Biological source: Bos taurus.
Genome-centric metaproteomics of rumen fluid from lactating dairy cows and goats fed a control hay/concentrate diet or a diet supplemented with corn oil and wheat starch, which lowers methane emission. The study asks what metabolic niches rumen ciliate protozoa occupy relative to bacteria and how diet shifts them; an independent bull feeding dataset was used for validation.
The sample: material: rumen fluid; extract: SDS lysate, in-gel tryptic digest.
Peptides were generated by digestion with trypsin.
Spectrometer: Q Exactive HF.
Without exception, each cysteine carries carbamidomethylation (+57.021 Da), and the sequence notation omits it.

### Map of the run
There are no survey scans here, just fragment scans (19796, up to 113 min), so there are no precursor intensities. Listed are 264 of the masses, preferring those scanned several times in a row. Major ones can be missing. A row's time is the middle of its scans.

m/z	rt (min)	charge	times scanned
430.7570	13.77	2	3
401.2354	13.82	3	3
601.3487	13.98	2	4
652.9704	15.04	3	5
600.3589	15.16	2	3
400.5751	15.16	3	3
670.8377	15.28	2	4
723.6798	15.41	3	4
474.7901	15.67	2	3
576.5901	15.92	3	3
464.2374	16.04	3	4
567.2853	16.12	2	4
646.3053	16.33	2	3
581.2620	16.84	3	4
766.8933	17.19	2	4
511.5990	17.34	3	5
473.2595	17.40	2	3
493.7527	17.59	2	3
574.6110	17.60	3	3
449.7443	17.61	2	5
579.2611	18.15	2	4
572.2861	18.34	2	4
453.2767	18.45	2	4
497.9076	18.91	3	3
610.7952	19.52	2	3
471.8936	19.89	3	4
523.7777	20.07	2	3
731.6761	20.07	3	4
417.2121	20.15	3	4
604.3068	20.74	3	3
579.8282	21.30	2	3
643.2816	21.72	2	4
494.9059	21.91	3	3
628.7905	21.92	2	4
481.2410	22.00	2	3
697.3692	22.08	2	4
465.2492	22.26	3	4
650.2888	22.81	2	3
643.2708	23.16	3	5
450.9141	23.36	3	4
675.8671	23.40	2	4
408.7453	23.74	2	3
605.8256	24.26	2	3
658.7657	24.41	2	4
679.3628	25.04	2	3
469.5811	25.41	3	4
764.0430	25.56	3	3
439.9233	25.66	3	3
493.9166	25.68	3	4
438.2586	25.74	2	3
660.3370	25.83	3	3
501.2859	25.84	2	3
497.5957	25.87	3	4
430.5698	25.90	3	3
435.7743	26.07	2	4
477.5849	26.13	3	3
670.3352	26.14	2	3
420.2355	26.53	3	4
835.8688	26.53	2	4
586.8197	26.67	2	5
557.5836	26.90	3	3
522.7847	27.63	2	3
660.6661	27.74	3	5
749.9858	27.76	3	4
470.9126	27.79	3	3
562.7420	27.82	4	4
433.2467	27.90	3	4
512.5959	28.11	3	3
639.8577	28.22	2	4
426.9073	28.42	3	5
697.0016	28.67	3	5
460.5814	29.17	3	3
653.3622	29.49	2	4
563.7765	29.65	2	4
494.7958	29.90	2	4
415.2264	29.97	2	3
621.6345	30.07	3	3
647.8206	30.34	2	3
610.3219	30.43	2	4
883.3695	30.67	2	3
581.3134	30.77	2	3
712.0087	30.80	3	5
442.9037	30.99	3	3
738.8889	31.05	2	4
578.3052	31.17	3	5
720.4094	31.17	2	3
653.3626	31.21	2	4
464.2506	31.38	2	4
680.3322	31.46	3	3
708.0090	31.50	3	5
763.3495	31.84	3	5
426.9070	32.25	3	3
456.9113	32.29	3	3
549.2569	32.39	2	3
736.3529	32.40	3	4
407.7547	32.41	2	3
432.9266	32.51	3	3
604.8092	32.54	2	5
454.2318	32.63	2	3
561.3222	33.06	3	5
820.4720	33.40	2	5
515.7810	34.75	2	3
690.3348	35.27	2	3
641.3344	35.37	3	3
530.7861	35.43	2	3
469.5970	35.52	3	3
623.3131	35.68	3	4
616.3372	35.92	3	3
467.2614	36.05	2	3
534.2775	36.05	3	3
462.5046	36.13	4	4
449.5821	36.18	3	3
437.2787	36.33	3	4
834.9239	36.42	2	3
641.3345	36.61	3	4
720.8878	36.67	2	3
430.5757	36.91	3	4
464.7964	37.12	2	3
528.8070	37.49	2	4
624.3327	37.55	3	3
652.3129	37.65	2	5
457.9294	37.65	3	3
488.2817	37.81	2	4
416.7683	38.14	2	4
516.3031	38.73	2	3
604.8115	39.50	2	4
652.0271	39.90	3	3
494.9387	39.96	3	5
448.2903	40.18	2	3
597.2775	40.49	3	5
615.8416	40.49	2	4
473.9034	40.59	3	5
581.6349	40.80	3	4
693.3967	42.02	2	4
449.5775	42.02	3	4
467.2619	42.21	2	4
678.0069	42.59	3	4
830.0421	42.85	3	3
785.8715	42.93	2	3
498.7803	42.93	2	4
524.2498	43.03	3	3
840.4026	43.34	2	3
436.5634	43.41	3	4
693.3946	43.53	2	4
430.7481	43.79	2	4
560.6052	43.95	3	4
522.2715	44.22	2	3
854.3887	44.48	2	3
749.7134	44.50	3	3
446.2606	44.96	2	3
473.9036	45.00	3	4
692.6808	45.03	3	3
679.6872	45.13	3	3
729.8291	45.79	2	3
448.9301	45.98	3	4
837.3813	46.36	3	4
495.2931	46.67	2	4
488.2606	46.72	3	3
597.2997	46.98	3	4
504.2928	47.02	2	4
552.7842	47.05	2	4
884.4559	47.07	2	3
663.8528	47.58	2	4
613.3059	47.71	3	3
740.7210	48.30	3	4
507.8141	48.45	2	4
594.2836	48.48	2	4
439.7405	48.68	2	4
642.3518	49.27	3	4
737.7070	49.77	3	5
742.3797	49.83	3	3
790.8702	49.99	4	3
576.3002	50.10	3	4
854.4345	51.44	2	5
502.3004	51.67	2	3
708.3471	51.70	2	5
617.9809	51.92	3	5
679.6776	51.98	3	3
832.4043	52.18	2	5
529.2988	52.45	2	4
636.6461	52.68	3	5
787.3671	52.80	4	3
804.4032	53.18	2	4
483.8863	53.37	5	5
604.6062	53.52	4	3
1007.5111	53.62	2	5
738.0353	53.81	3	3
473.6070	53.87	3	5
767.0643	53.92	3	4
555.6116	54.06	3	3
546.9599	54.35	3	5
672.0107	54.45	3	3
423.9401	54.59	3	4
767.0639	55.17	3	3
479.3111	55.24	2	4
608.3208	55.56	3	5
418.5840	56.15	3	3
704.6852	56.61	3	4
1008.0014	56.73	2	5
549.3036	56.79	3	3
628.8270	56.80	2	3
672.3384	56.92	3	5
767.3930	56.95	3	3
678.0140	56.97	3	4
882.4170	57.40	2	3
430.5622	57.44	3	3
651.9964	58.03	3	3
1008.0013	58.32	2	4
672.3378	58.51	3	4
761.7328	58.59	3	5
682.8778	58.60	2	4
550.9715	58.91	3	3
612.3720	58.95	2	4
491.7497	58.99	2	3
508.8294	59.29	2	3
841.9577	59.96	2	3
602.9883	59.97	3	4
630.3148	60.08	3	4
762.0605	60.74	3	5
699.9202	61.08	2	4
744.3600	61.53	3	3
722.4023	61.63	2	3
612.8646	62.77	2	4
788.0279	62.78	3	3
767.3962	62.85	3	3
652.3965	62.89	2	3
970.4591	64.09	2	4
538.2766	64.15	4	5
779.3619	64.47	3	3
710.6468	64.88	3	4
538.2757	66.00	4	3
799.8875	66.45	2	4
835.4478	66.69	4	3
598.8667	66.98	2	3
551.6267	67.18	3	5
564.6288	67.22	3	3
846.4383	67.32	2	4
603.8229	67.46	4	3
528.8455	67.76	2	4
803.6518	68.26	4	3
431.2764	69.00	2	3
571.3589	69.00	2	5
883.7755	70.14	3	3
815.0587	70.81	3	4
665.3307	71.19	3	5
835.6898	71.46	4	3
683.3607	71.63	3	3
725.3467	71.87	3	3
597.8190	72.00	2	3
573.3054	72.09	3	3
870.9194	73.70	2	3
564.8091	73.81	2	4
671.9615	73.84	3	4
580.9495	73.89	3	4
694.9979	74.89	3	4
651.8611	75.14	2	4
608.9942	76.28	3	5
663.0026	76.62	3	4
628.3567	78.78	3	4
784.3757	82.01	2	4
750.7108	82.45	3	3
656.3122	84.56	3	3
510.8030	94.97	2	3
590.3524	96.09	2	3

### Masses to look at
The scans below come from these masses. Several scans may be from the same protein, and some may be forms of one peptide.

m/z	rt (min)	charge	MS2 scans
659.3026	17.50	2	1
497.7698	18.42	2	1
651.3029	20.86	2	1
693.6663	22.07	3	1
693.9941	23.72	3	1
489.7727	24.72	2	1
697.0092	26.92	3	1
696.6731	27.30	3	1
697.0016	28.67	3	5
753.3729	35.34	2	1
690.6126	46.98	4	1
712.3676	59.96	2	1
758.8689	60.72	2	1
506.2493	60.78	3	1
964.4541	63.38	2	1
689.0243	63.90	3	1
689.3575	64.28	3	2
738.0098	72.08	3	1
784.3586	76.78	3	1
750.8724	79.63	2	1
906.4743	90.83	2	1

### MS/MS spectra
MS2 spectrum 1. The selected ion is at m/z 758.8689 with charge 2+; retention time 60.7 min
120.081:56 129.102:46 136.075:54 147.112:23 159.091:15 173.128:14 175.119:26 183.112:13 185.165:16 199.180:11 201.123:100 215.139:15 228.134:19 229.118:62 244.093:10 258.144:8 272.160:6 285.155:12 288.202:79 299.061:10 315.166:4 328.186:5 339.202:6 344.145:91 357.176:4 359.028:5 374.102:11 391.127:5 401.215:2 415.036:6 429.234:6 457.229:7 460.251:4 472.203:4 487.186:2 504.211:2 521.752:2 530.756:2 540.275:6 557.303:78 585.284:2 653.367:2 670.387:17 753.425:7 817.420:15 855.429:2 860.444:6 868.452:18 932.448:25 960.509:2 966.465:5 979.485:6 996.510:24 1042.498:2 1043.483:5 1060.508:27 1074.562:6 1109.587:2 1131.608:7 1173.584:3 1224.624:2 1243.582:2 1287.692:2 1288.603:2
Match: DLDIQDM(+15.99)LPGDLR (prob. 0.99)
From: Carbonic anhydrase 6 (CA6, P18915)
Identified fragments: y1 (175.12); a2 (201.12); b2 (229.12); internal QD (244.09); y2 (288.20); b3 (344.15); internal DIQ (357.18); internal QDM(+15.99) (391.13); a4 (429.23); b4 (457.23); y4 (460.25); internal DIQD (472.20); internal IQDM(+15.99) (504.21); y9-H2O 2+ (521.75); y9 2+ (530.76); y5-NH3 (540.28); y5 (557.30); b5 (585.28); y6-NH3 (653.37); y6 (670.39); y7-CH4SO (753.43); y7 (817.42); y8-CH4SO (868.45); y8 (932.45); y9-CH4SO (996.51); y9-H2O (1042.50); y9-NH3 (1043.48); y9 (1060.51); y10-CH4SO (1109.59); y10 (1173.58); y11-CH4SO (1224.62)

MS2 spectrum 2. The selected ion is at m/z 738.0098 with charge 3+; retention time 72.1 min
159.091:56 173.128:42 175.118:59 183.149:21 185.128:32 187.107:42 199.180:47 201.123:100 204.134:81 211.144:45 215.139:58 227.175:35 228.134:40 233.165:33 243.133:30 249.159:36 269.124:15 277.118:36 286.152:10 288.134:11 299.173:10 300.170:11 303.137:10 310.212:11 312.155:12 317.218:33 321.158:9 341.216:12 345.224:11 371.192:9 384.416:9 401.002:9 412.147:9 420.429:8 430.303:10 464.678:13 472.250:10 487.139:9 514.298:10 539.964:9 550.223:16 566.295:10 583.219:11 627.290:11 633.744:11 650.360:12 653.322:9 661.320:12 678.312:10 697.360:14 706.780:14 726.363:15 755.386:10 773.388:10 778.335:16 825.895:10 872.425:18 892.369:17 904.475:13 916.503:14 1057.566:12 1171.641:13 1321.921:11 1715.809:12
Match: unidentified

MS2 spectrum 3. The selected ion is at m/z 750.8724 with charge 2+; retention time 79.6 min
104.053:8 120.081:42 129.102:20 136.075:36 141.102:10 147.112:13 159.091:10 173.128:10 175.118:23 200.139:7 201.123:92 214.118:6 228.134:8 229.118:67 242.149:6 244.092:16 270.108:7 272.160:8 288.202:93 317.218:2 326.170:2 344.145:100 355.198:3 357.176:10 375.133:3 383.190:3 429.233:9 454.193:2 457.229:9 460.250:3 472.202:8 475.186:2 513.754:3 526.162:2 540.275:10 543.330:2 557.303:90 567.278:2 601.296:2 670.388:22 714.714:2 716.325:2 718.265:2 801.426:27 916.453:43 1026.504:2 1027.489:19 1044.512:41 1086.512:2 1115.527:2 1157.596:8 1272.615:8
Compared with scan 1, this peptide measures about 15.99 Da lighter. Shared peaks include that scan's b2, b3, b4, y1, y2, y4, y5 and y6. Shifted by that mass: scan 1's y7 to 801.43, y8 to 916.45, y9 to 1044.51, y10 to 1157.60.
Match: DLDIQDMLPGDLR (prob. 0.99)
From: Carbonic anhydrase 6 (CA6, P18915)
Identified fragments: imm M (104.05); y1 (175.12); a2 (201.12); b2 (229.12); internal IQ (242.15); internal QD (244.09); internal PGD (270.11); y2 (288.20); b3 (344.15); internal DIQ (357.18); internal QDM (375.13); internal LPGD (383.19); a4 (429.23); b4 (457.23); y4 (460.25); internal DIQD (472.20); y9-H2O 2+ (513.75); y5-NH3 (540.28); y5 (557.30); b5-H2O (567.28); y6 (670.39); y7 (801.43); y8 (916.45); y9-H2O (1026.50); y9-NH3 (1027.49); y9 (1044.51); y10 (1157.60); y11 (1272.62)

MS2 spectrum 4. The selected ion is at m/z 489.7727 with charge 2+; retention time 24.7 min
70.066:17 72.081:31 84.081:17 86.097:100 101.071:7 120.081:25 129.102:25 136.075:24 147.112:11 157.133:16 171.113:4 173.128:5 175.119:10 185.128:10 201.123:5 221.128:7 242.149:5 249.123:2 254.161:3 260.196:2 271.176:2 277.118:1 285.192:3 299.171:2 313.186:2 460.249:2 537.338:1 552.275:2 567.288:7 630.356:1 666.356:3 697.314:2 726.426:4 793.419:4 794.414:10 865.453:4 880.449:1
Match: unknown

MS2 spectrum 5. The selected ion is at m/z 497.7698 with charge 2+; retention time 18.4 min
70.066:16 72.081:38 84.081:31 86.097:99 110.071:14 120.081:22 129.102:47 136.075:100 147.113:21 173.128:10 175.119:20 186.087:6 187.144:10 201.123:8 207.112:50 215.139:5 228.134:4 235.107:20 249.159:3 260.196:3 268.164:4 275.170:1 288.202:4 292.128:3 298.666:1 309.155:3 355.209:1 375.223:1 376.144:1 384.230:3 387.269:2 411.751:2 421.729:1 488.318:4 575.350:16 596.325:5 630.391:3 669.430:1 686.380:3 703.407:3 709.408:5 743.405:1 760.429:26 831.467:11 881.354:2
Match: YAGQSTVLR (prob. 0.99)
From: Carbonic anhydrase 6 (CA6, P18915)
Identified fragments: imm V (72.08); imm L/I (86.10); imm Y (136.08); internal TV-CO (173.13); y1 (175.12); internal GQ (186.09); internal TV (201.12); a2 (207.11); b2 (235.11); y2 (288.20); b3 (292.13); y3 (387.27); y4 (488.32); y5 (575.35); y6-NH3 (686.38); y6 (703.41); y7-NH3 (743.41); y7 (760.43); y8 (831.47)

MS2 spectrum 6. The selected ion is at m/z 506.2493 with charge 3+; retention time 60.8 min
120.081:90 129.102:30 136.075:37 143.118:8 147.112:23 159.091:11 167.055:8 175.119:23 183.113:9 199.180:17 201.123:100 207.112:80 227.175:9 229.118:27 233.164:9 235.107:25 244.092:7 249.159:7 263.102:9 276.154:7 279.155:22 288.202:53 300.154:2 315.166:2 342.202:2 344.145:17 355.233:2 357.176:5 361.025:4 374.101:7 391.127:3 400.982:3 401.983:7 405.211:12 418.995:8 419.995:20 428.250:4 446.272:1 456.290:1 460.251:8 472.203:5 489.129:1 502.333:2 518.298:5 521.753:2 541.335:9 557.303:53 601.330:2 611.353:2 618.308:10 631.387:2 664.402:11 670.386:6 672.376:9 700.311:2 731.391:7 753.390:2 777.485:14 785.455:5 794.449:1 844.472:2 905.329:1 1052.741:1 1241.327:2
Same neutral mass as scan 1, in a different charge state and at about the same time. Recurring here: that scan's b2, b3, y1, y2, y4, y5 and y6.
Match: DLDIQDM(+15.99)LPGDLR (prob. 0.99)
From: Carbonic anhydrase 6 (CA6, P18915)
Identified fragments: y1 (175.12); a2 (201.12); b2 (229.12); y5 2+ (279.16); y2 (288.20); internal LDI (342.20); b3 (344.15); internal DIQ (357.18); internal QDM(+15.99) (391.13); y4 (460.25); internal DIQD (472.20); y9-H2O 2+ (521.75); y5 (557.30); y6 (670.39); b6 (700.31)

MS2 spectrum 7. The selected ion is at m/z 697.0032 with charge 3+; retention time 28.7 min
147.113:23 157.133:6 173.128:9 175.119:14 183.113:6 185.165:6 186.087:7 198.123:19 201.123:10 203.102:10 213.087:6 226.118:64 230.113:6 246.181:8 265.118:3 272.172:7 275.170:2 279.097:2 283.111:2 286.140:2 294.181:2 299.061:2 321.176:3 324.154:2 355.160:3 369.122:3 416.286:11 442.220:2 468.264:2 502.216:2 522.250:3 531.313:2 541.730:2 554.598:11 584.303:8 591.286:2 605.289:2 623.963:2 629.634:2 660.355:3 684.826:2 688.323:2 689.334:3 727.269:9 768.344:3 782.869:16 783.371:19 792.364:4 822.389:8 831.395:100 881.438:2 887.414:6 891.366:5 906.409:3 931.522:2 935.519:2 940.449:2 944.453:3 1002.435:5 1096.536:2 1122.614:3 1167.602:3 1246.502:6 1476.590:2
Match: TTPQPPEQCDFKEN(+0.98)GLVK (prob. 0.99)
From: Cathelicidin-7 (CATHL7, P56425)
Identified fragments: y1 (147.11); b2 (203.10); y2 (246.18); internal N(+0.98)GL (286.14); internal PPE (324.15); internal PEQ (355.16); y4 (416.29); y8 2+ (468.26); y5 (531.31); b6-NH3 (605.29); y16 3+ (629.63); y6 (660.36); internal PPEQCD (727.27); y13 2+ (782.87); y13 2+ M+1 (783.37); y14-H2O 2+ (822.39); y14 2+ (831.40); y8 (935.52)

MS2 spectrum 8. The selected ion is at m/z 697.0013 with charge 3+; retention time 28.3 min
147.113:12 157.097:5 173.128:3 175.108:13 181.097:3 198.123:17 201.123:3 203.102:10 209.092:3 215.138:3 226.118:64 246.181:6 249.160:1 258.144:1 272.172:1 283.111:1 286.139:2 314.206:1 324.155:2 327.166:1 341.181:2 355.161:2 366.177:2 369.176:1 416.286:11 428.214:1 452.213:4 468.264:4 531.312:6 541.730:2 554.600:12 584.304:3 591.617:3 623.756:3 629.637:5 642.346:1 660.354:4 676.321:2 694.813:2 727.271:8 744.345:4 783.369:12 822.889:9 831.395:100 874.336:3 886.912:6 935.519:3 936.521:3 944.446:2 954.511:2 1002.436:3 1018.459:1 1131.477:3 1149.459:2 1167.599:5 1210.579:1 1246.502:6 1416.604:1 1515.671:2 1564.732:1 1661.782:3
The same precursor as scan 7 and at about the same time. Recurring here: scan 7's y2, y4, y5, y6, y8, y8 2+, y14 2+ and y16 3+.
Match: TTPQPPEQCDFKEN(+0.98)GLVK (prob. 0.99)
From: Cathelicidin-7 (CATHL7, P56425)
Identified fragments: y1 (147.11); a2 (175.11); internal PQ-CO (198.12); b2 (203.10); internal PQ (226.12); y2 (246.18); internal KE (258.14); internal N(+0.98)GL (286.14); internal PPE (324.16); internal TPQ (327.17); internal PEQ (355.16); y4 (416.29); b4 (428.21); internal QPPE (452.21); y8 2+ (468.26); y5 (531.31); y16 3+ (629.64); y6-H2O (642.35); y6 (660.35); internal PPEQCD (727.27); y14-NH3 2+ (822.89); y14 2+ (831.40); y15-NH3 2+ (886.91); y8 (935.52); y8 M+1 (936.52); y10 (1210.58); y13 (1564.73); y14 (1661.78)

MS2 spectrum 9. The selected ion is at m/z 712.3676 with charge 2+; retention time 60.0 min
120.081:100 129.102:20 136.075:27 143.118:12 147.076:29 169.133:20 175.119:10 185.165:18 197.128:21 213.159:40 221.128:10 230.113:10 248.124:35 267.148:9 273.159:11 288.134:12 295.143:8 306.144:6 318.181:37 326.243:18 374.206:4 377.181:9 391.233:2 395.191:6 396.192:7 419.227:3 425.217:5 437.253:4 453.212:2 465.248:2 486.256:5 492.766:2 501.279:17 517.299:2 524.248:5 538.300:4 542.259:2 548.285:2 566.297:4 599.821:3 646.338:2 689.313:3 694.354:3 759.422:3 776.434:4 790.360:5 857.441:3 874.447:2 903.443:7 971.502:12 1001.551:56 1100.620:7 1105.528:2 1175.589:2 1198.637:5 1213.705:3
Match: none found

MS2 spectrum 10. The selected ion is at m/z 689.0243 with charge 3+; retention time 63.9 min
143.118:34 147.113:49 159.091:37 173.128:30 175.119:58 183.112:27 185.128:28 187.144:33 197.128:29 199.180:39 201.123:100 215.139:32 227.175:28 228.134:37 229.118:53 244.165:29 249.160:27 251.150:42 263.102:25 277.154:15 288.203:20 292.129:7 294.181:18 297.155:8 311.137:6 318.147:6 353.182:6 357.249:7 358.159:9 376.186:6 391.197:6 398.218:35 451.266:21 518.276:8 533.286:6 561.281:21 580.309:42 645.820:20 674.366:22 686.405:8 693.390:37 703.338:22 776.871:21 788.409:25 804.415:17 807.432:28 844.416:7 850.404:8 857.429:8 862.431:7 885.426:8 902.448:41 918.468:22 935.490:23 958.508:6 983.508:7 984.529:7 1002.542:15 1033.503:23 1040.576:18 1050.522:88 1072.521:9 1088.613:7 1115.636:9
Match: LHFYLNNIDQNLEYLR (prob. 0.99)
From: Carbonic anhydrase 6 (CA6, P18915)
Identified fragments: y1 (175.12); b2 (251.15); y2 (288.20); internal YLN (391.20); b3 (398.22); y3 (451.27); a4 (533.29); b4 (561.28); y4 (580.31); b5 (674.37); y5 (693.39); b6 (788.41); y6 (807.43); b7-NH3 (885.43); b7 (902.45); y7-NH3 (918.47); y7 (935.49); y8-NH3 (1033.50); y8 (1050.52)

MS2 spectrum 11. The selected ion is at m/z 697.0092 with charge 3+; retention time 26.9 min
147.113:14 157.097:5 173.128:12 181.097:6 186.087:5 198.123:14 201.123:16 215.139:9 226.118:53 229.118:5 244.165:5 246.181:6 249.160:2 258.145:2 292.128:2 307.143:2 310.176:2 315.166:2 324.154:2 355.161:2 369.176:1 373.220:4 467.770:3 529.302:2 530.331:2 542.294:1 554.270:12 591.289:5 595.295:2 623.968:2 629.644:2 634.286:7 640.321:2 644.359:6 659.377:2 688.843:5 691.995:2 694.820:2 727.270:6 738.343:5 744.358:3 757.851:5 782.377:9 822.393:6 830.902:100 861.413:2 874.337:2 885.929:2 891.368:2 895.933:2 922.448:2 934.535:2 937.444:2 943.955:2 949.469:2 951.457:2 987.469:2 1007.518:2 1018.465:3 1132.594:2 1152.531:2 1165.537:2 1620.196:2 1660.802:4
Match: TTPQPPEQCDFKENGLVK isolated at M+1 (prob. 0.90)
From: Cathelicidin-7 (CATHL7, P56425)
Identified fragments: y1 (147.11); y2 (246.18); internal PPE (324.15); internal PEQ (355.16); y8 2+ (467.77); y5 (530.33); y6 (659.38); internal PPEQCD (727.27); y13 2+ (782.38); y14-NH3 2+ (822.39); y14 2+ (830.90); b8-H2O (861.41); y15-H2O 2+ (885.93); y8 (934.54); y14 (1660.80)

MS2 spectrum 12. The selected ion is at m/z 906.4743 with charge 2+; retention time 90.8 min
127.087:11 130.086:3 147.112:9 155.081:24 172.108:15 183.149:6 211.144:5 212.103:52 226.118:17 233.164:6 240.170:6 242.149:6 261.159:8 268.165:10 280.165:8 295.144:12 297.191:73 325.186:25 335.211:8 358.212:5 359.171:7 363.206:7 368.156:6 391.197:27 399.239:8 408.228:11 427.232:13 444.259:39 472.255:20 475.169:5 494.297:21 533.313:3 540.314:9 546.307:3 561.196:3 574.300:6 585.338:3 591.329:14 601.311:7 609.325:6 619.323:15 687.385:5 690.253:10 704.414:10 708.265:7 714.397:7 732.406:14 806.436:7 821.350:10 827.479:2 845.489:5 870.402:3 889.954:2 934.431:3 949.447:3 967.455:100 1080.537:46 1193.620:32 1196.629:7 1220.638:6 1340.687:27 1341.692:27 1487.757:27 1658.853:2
Match: GPGLFFILPCTDSFIK (prob. 0.99)
From: STOM protein (STOM, A8E4P3)
Identified fragments: a2 (127.09); y1-NH3 (130.09); y1 (147.11); b2 (155.08); internal LP-CO (183.15); internal LP (211.14); b3 (212.10); internal LF-CO (233.16); internal LF (261.16); internal PGL (268.17); internal FF (295.14); a4 (297.19); b4 (325.19); internal LFF (408.23); a5 (444.26); b5 (472.26); y4 (494.30); internal PCTDS (561.20); a6 (591.33); b6-H2O (601.31); y5 (609.33); b6 (619.32); a7 (704.41); internal PCTDSF (708.27); b7-H2O (714.40); b7 (732.41); b8-H2O (827.48); b8 (845.49); y7 (870.40); y8-H2O (949.45); y8 (967.46); y9 (1080.54); y10 (1193.62); y11 (1340.69); y11 M+1 (1341.69); y12 (1487.76)

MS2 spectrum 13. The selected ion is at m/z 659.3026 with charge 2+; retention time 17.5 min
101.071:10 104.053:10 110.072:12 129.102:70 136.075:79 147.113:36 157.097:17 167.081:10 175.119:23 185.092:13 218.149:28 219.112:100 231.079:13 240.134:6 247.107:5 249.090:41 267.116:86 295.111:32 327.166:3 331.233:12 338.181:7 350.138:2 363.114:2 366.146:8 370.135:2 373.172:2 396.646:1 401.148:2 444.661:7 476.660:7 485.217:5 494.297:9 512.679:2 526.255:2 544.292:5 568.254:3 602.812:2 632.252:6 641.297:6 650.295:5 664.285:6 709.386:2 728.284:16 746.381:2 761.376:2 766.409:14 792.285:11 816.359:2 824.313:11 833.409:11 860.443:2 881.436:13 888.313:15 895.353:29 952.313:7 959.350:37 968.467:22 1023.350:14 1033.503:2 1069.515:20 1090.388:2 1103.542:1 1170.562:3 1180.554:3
Match: M(+15.99)TTSDGSQYLAK (prob. 0.99)
From: Carbonic anhydrase 6 (CA6, P18915)
Identified fragments: imm Q (101.07); imm M (104.05); y1-H2O (129.10); imm Y (136.08); y1 (147.11); b2-CH4SO (185.09); y2 (218.15); b2-H2O (231.08); b2 (249.09); y3 (331.23); b3 (350.14); b4-CH4SO (373.17); y4 (494.30); y10-H2O 2+ (526.26); b7-CH4SO (632.25); p-H2O 2+ (650.30); y6 (709.39); y7 (766.41); b8 (824.31); y8 (881.44); y9 (968.47); y10 (1069.52); y11 (1170.56)

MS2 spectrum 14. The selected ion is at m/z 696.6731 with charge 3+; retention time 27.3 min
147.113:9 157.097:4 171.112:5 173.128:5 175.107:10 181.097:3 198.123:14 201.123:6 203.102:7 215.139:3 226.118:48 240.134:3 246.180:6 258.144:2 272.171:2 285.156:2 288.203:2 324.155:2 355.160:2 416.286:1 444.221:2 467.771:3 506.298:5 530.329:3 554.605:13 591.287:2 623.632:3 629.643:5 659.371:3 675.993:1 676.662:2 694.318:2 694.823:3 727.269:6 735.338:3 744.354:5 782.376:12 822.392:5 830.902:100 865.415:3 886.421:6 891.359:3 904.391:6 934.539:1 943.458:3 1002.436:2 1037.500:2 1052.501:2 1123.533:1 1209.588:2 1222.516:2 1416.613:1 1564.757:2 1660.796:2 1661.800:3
Relative to scan 8, this peptide measures about 0.98 Da lighter. Recurring here: that scan's b2, y1, y2 and y4. Shifted by that mass, divided by the ion's charge: scan 8's y5 to 530.33, y6 to 659.37, y8 to 934.54, y8 2+ to 467.77, y10 to 1209.59.
Match: TTPQPPEQCDFKENGLVK (prob. 0.99)
From: Cathelicidin-7 (CATHL7, P56425)
Identified fragments: y1 (147.11); internal GL (171.11); a2 (175.11); internal PQ-CO (198.12); b2 (203.10); internal PQ (226.12); internal KE-H2O (240.13); y2 (246.18); internal KE (258.14); internal NGL (285.16); internal PPE (324.16); internal PEQ (355.16); y4 (416.29); y8 2+ (467.77); y5 (530.33); y6 (659.37); internal PPEQCD (727.27); y13 2+ (782.38); y14-NH3 2+ (822.39); y14 2+ (830.90); y15-NH3 2+ (886.42); y8 (934.54); y16 2+ (943.46); y10 (1209.59); y14 (1660.80); y14 M+1 (1661.80)

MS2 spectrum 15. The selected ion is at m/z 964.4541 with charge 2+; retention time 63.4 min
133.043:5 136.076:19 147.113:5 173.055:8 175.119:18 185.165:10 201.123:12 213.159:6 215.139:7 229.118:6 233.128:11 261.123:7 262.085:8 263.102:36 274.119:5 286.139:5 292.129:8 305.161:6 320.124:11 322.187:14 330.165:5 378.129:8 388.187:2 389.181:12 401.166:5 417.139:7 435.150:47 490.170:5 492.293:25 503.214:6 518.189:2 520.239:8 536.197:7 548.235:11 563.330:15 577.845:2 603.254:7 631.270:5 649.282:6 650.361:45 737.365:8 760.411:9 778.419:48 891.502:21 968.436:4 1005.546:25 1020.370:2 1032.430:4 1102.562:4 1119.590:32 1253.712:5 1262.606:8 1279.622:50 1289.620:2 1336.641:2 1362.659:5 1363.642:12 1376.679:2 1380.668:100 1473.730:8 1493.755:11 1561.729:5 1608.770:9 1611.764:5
Match: GDFDITCNNIQSAGLFR (prob. 0.99)
From: Cathelicidin-7 (CATHL7, P56425)
Identified fragments: imm C(cam) (133.04); b2 (173.06); y1 (175.12); internal DI-CO (201.12); internal IT (215.14); internal DI (229.12); internal TC (262.09); internal DF (263.10); a3 (292.13); y2-NH3 (305.16); b3 (320.12); y2 (322.19); internal DIT (330.17); internal DFD (378.13); b4-H2O (417.14); b4 (435.15); internal TCNN (490.17); y4 (492.29); a5 (520.24); b5 (548.24); y5 (563.33); b6-H2O (631.27); b6 (649.28); y6 (650.36); y7-H2O (760.41); y7 (778.42); y8 (891.50); y9 (1005.55); b9-NH3 (1020.37); y10-NH3 (1102.56); y10 (1119.59); y11 (1279.62); y12-H2O (1362.66); y12-NH3 (1363.64); y12 (1380.67); y13 (1493.76); y14 (1608.77)

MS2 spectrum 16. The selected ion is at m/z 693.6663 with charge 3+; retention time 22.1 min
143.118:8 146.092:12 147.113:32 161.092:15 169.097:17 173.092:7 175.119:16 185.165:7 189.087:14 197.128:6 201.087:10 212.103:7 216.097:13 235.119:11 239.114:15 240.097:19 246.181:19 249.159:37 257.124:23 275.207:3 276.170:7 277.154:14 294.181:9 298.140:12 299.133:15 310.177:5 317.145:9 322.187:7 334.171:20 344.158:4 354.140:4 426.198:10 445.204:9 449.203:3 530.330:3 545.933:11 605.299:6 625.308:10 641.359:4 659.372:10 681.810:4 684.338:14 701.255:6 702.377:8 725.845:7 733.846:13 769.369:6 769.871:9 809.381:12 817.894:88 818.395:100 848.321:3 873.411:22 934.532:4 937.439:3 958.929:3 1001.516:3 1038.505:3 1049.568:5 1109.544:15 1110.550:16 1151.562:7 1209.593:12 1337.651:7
Match: TSQQPAEQCDFKENGLVK (prob. 0.99)
From: Cathelicidin-6 (CATHL6, P54228)
Identified fragments: y1 (147.11); a2 (161.09); b2 (189.09); y2 (246.18); internal PAE (298.14); b3-H2O (299.13); b3 (317.15); internal SQQ (344.16); internal QPAE (426.20); b4 (445.20); y5 (530.33); y10 2+ (605.30); y6-H2O (641.36); y6 (659.37); internal PAEQCD (701.26); y12 2+ (733.85); y13 2+ (769.37); y13 2+ M+1 (769.87); y14-NH3 2+ (809.38); y14 2+ (817.89); y14 2+ M+1 (818.40); y15-NH3 2+ (873.41); y8 (934.53); y16-NH3 2+ (937.44); y9 (1049.57); y10 (1209.59); y11 (1337.65)

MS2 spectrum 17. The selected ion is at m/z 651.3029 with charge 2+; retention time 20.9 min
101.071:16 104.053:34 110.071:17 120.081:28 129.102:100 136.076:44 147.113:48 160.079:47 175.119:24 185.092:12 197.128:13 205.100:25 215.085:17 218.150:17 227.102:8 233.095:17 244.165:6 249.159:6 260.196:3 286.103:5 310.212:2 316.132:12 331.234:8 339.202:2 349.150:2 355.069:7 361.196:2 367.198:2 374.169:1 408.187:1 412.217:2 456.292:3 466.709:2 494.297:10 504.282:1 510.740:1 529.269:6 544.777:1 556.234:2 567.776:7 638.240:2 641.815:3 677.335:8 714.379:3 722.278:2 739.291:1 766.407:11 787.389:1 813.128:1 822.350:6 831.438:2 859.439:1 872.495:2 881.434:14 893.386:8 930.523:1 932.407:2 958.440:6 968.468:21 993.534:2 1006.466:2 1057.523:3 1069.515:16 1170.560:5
Compared with scan 13, the neutral mass is about 16.00 Da lighter. Recurring here: that scan's y2, y3, y4, y7, y8, y9, y10 and y11. Moved by the same mass: that scan's b2 to 233.10.
Match: MTTSDGSQYLAK (prob. 0.90)
From: Carbonic anhydrase 6 (CA6, P18915)
Identified fragments: imm Q (101.07); imm M (104.05); y1-H2O (129.10); imm Y (136.08); y1 (147.11); a2 (205.10); b2-H2O (215.09); y2 (218.15); b2 (233.10); b3-H2O (316.13); y3 (331.23); y4 (494.30); y7 (766.41); y8 (881.43); y9 (968.47); y10 (1069.52); y11 (1170.56)

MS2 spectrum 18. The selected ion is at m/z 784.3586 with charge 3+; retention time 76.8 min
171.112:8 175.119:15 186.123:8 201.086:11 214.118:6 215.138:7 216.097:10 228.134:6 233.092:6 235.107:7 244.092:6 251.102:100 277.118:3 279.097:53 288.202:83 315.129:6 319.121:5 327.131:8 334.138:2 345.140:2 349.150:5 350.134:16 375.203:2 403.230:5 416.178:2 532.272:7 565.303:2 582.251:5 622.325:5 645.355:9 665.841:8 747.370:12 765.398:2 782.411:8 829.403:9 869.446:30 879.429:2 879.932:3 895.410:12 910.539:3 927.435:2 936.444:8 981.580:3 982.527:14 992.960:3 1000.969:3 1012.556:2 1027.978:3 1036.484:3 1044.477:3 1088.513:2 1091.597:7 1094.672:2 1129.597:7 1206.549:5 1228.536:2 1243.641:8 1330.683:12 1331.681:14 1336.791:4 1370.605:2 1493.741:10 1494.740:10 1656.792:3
Match: DYAENTYYSNFISHLEDIR isolated at M+1 (prob. 0.99)
From: Carbonic anhydrase 6 (CA6, P18915)
Identified fragments: y1 (175.12); internal AE (201.09); internal NT (216.10); internal YA (235.11); internal EN (244.09); a2 (251.10); b2 (279.10); y2 (288.20); internal AEN (315.13); internal YY (327.13); internal ENT (345.14); internal SNF (349.15); b3 (350.13); internal NFI (375.20); y3 (403.23); internal AENT (416.18); y4 (532.27); y9 2+ (565.30); y10 2+ (622.33); y5 (645.36); y11 2+ (665.84); y12 2+ (747.37); y6 (782.41); y7 (869.45); y14 2+ (879.43); y14 2+ M+1 (879.93); y15-H2O 2+ (927.44); y15 2+ (936.44); y8 (982.53); y16 2+ (1000.97); y17-NH3 2+ (1027.98); y17 2+ (1036.48); y9 (1129.60); y10 (1243.64); y11 (1330.68); y11 M+1 (1331.68); y12 (1493.74); y12 M+1 (1494.74); y13 (1656.79)

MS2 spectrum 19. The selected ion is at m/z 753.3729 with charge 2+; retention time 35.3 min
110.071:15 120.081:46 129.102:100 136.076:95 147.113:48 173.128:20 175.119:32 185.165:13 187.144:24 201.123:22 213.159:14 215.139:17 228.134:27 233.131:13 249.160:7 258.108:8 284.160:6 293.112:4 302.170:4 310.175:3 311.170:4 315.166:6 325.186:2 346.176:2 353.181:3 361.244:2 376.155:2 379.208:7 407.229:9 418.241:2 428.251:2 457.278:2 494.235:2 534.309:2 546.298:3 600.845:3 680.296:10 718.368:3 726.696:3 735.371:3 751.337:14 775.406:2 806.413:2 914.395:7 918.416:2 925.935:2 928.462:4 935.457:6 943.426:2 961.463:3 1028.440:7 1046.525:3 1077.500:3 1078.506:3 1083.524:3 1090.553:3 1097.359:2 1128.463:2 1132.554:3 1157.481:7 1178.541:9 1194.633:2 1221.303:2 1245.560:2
Match: INVTCEELQSVGR isolated at M+1 (prob. 0.50)
From: Cathelicidin-6 (CATHL6, P54228), if the peptide is right
Identified fragments: y1 (175.12); b2 (228.13); b3-NH3 (310.18); y4 (418.24); b4 (428.25); y5 (546.30); y9 (1077.50); y9 M+1 (1078.51); y10 (1178.54)

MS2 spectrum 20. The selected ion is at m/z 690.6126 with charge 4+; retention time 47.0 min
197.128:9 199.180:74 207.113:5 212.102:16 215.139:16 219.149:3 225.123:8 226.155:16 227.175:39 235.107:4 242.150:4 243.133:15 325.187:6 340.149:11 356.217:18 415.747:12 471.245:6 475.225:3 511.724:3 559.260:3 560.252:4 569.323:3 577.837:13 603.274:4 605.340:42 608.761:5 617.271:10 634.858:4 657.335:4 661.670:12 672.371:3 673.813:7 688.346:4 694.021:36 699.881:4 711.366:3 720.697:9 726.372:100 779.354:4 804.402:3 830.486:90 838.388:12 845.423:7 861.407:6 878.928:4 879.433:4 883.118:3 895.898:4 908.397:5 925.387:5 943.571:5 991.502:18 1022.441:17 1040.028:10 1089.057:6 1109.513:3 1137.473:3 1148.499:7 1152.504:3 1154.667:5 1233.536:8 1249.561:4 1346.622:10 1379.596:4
Match: LLELDPPPKEDDENPNIPKPVSFR (prob. 0.90)
From: Cathelicidin-6 (CATHL6, P54228) (or a close relative)
Identified fragments: internal PV (197.13); a2 (199.18); internal SF-CO (207.11); internal NP (212.10); internal LE-CO (215.14); internal LE-H2O (225.12); internal PK (226.16); b2 (227.18); internal SF (235.11); internal LE (243.13); internal PNI (325.19); b3 (356.22); y7 2+ (415.75); internal LELD (471.25); y10-NH3 2+ (569.32); y10 2+ (577.84); y5 (605.34); y11 2+ (634.86); y7 (830.49); y15 2+ (878.93); y15 2+ M+1 (879.43); y8 (943.57); y17 2+ (991.50); y18 2+ (1040.03); y10 (1154.67)

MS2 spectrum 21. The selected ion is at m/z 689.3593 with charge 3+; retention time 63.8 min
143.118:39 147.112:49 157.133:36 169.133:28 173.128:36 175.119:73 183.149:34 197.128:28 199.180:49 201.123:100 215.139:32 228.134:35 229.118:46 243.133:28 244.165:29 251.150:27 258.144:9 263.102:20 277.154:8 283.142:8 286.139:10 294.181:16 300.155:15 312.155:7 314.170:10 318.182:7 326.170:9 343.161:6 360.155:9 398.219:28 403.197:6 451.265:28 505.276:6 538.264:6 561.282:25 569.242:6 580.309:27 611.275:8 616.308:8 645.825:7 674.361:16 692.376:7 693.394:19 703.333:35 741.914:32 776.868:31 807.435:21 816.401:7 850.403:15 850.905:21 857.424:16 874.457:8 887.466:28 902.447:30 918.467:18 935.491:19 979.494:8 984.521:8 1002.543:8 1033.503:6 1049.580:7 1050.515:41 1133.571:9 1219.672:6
Match: LHFYLNNIDQNLEYLR isolated at M+1 (prob. 0.99)
From: Carbonic anhydrase 6 (CA6, P18915)
Identified fragments: y1 (175.12); b2 (251.15); internal NID (343.16); b3 (398.22); y3 (451.27); internal FYLN (538.26); b4 (561.28); y4 (580.31); b5 (674.36); y5 (693.39); y6 (807.44); a7 (874.46); b7 (902.45); y7-NH3 (918.47); y7 (935.49); y8-NH3 (1033.50); y8 (1050.52)

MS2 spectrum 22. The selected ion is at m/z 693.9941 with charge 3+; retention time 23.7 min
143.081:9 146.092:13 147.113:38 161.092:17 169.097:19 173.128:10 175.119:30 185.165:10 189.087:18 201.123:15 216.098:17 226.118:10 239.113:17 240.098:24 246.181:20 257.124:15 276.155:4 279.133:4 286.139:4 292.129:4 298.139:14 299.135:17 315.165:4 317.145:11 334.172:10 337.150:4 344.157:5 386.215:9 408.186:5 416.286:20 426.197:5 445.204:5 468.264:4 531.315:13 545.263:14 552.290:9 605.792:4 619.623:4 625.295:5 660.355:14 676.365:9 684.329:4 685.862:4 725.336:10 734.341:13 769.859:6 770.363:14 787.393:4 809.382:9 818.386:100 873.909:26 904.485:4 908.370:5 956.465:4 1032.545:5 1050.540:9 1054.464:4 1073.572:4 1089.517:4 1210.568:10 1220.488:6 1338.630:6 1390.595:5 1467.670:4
Compared with scan 16, the neutral mass is about 0.98 Da heavier. Shared peaks include scan 16's b2, b3, b4, y1 and y2. Moved by the same mass, divided by the ion's charge: that scan's y5 to 531.32, y6 to 660.36, y9 to 1050.54, y10 to 1210.57, y10 2+ to 605.79.
Match: TSQQPAEQCDFKEN(+0.98)GLVK (prob. 0.99)
From: Cathelicidin-6 (CATHL6, P54228)
Identified fragments: y1 (147.11); a2 (161.09); internal PA (169.10); b2 (189.09); internal SQ (216.10); internal QP (226.12); y2 (246.18); internal QQ (257.12); internal N(+0.98)GL (286.14); internal PAE (298.14); b3-H2O (299.14); b3 (317.15); internal SQQ (344.16); y7-NH3 2+ (386.22); y4 (416.29); internal QPAE (426.20); b4 (445.20); y8 2+ (468.26); y5 (531.32); y10 2+ (605.79); y6 (660.36); y12-H2O 2+ (725.34); y12 2+ (734.34); y13 2+ (769.86); y14-H2O 2+ (809.38); y14 2+ (818.39); y15-NH3 2+ (873.91); y9 (1050.54); y10 (1210.57); y11 (1338.63); y12 (1467.67)

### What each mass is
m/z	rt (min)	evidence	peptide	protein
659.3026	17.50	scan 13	M(+15.99)TTSDGSQYLAK	CA6
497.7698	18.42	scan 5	YAGQSTVLR	CA6
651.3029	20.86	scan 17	MTTSDGSQYLAK	CA6
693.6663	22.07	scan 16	TSQQPAEQCDFKENGLVK	CATHL6
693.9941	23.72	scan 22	TSQQPAEQCDFKEN(+0.98)GLVK	CATHL6
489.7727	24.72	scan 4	not assigned	-
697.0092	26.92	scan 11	TTPQPPEQCDFKENGLVK isolated at M+1	CATHL7
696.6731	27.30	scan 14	TTPQPPEQCDFKENGLVK	CATHL7
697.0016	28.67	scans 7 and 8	TTPQPPEQCDFKEN(+0.98)GLVK	CATHL7
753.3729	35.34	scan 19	INVTCEELQSVGR isolated at M+1 (only a guess)	CATHL6, if the peptide is right
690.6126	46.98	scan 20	LLELDPPPKEDDENPNIPKPVSFR	CATHL6 (or a close relative)
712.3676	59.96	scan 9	not assigned	-
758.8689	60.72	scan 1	DLDIQDM(+15.99)LPGDLR	CA6
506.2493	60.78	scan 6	DLDIQDM(+15.99)LPGDLR	CA6
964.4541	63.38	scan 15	GDFDITCNNIQSAGLFR	CATHL7
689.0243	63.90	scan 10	LHFYLNNIDQNLEYLR	CA6
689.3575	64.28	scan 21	LHFYLNNIDQNLEYLR isolated at M+1	CA6
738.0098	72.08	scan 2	not assigned	-
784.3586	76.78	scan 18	DYAENTYYSNFISHLEDIR isolated at M+1	CA6
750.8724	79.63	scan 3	DLDIQDMLPGDLR	CA6
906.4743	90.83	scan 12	GPGLFFILPCTDSFIK	STOM

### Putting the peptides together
- Scans 1, 3, 5, 6, 10, 13, 17, 18 and 21: 5 peptides of Carbonic anhydrase 6 (CA6, P18915). These scans cover residues 92-103, 165-205 and 287-302 of its 319 residues.
- Scans 7, 8, 11, 14 and 15: 2 peptides of Cathelicidin-7 (CATHL7, P56425). These scans cover residues 89-106 and 119-135 of its 165 residues.
- Scans 16, 20 and 22: 2 peptides of Cathelicidin-6 (CATHL6, P54228). These scans cover residues 57-80 and 89-106 of its 158 residues. 1 of the peptides could also come from a close relative. Scan 19 may belong here too.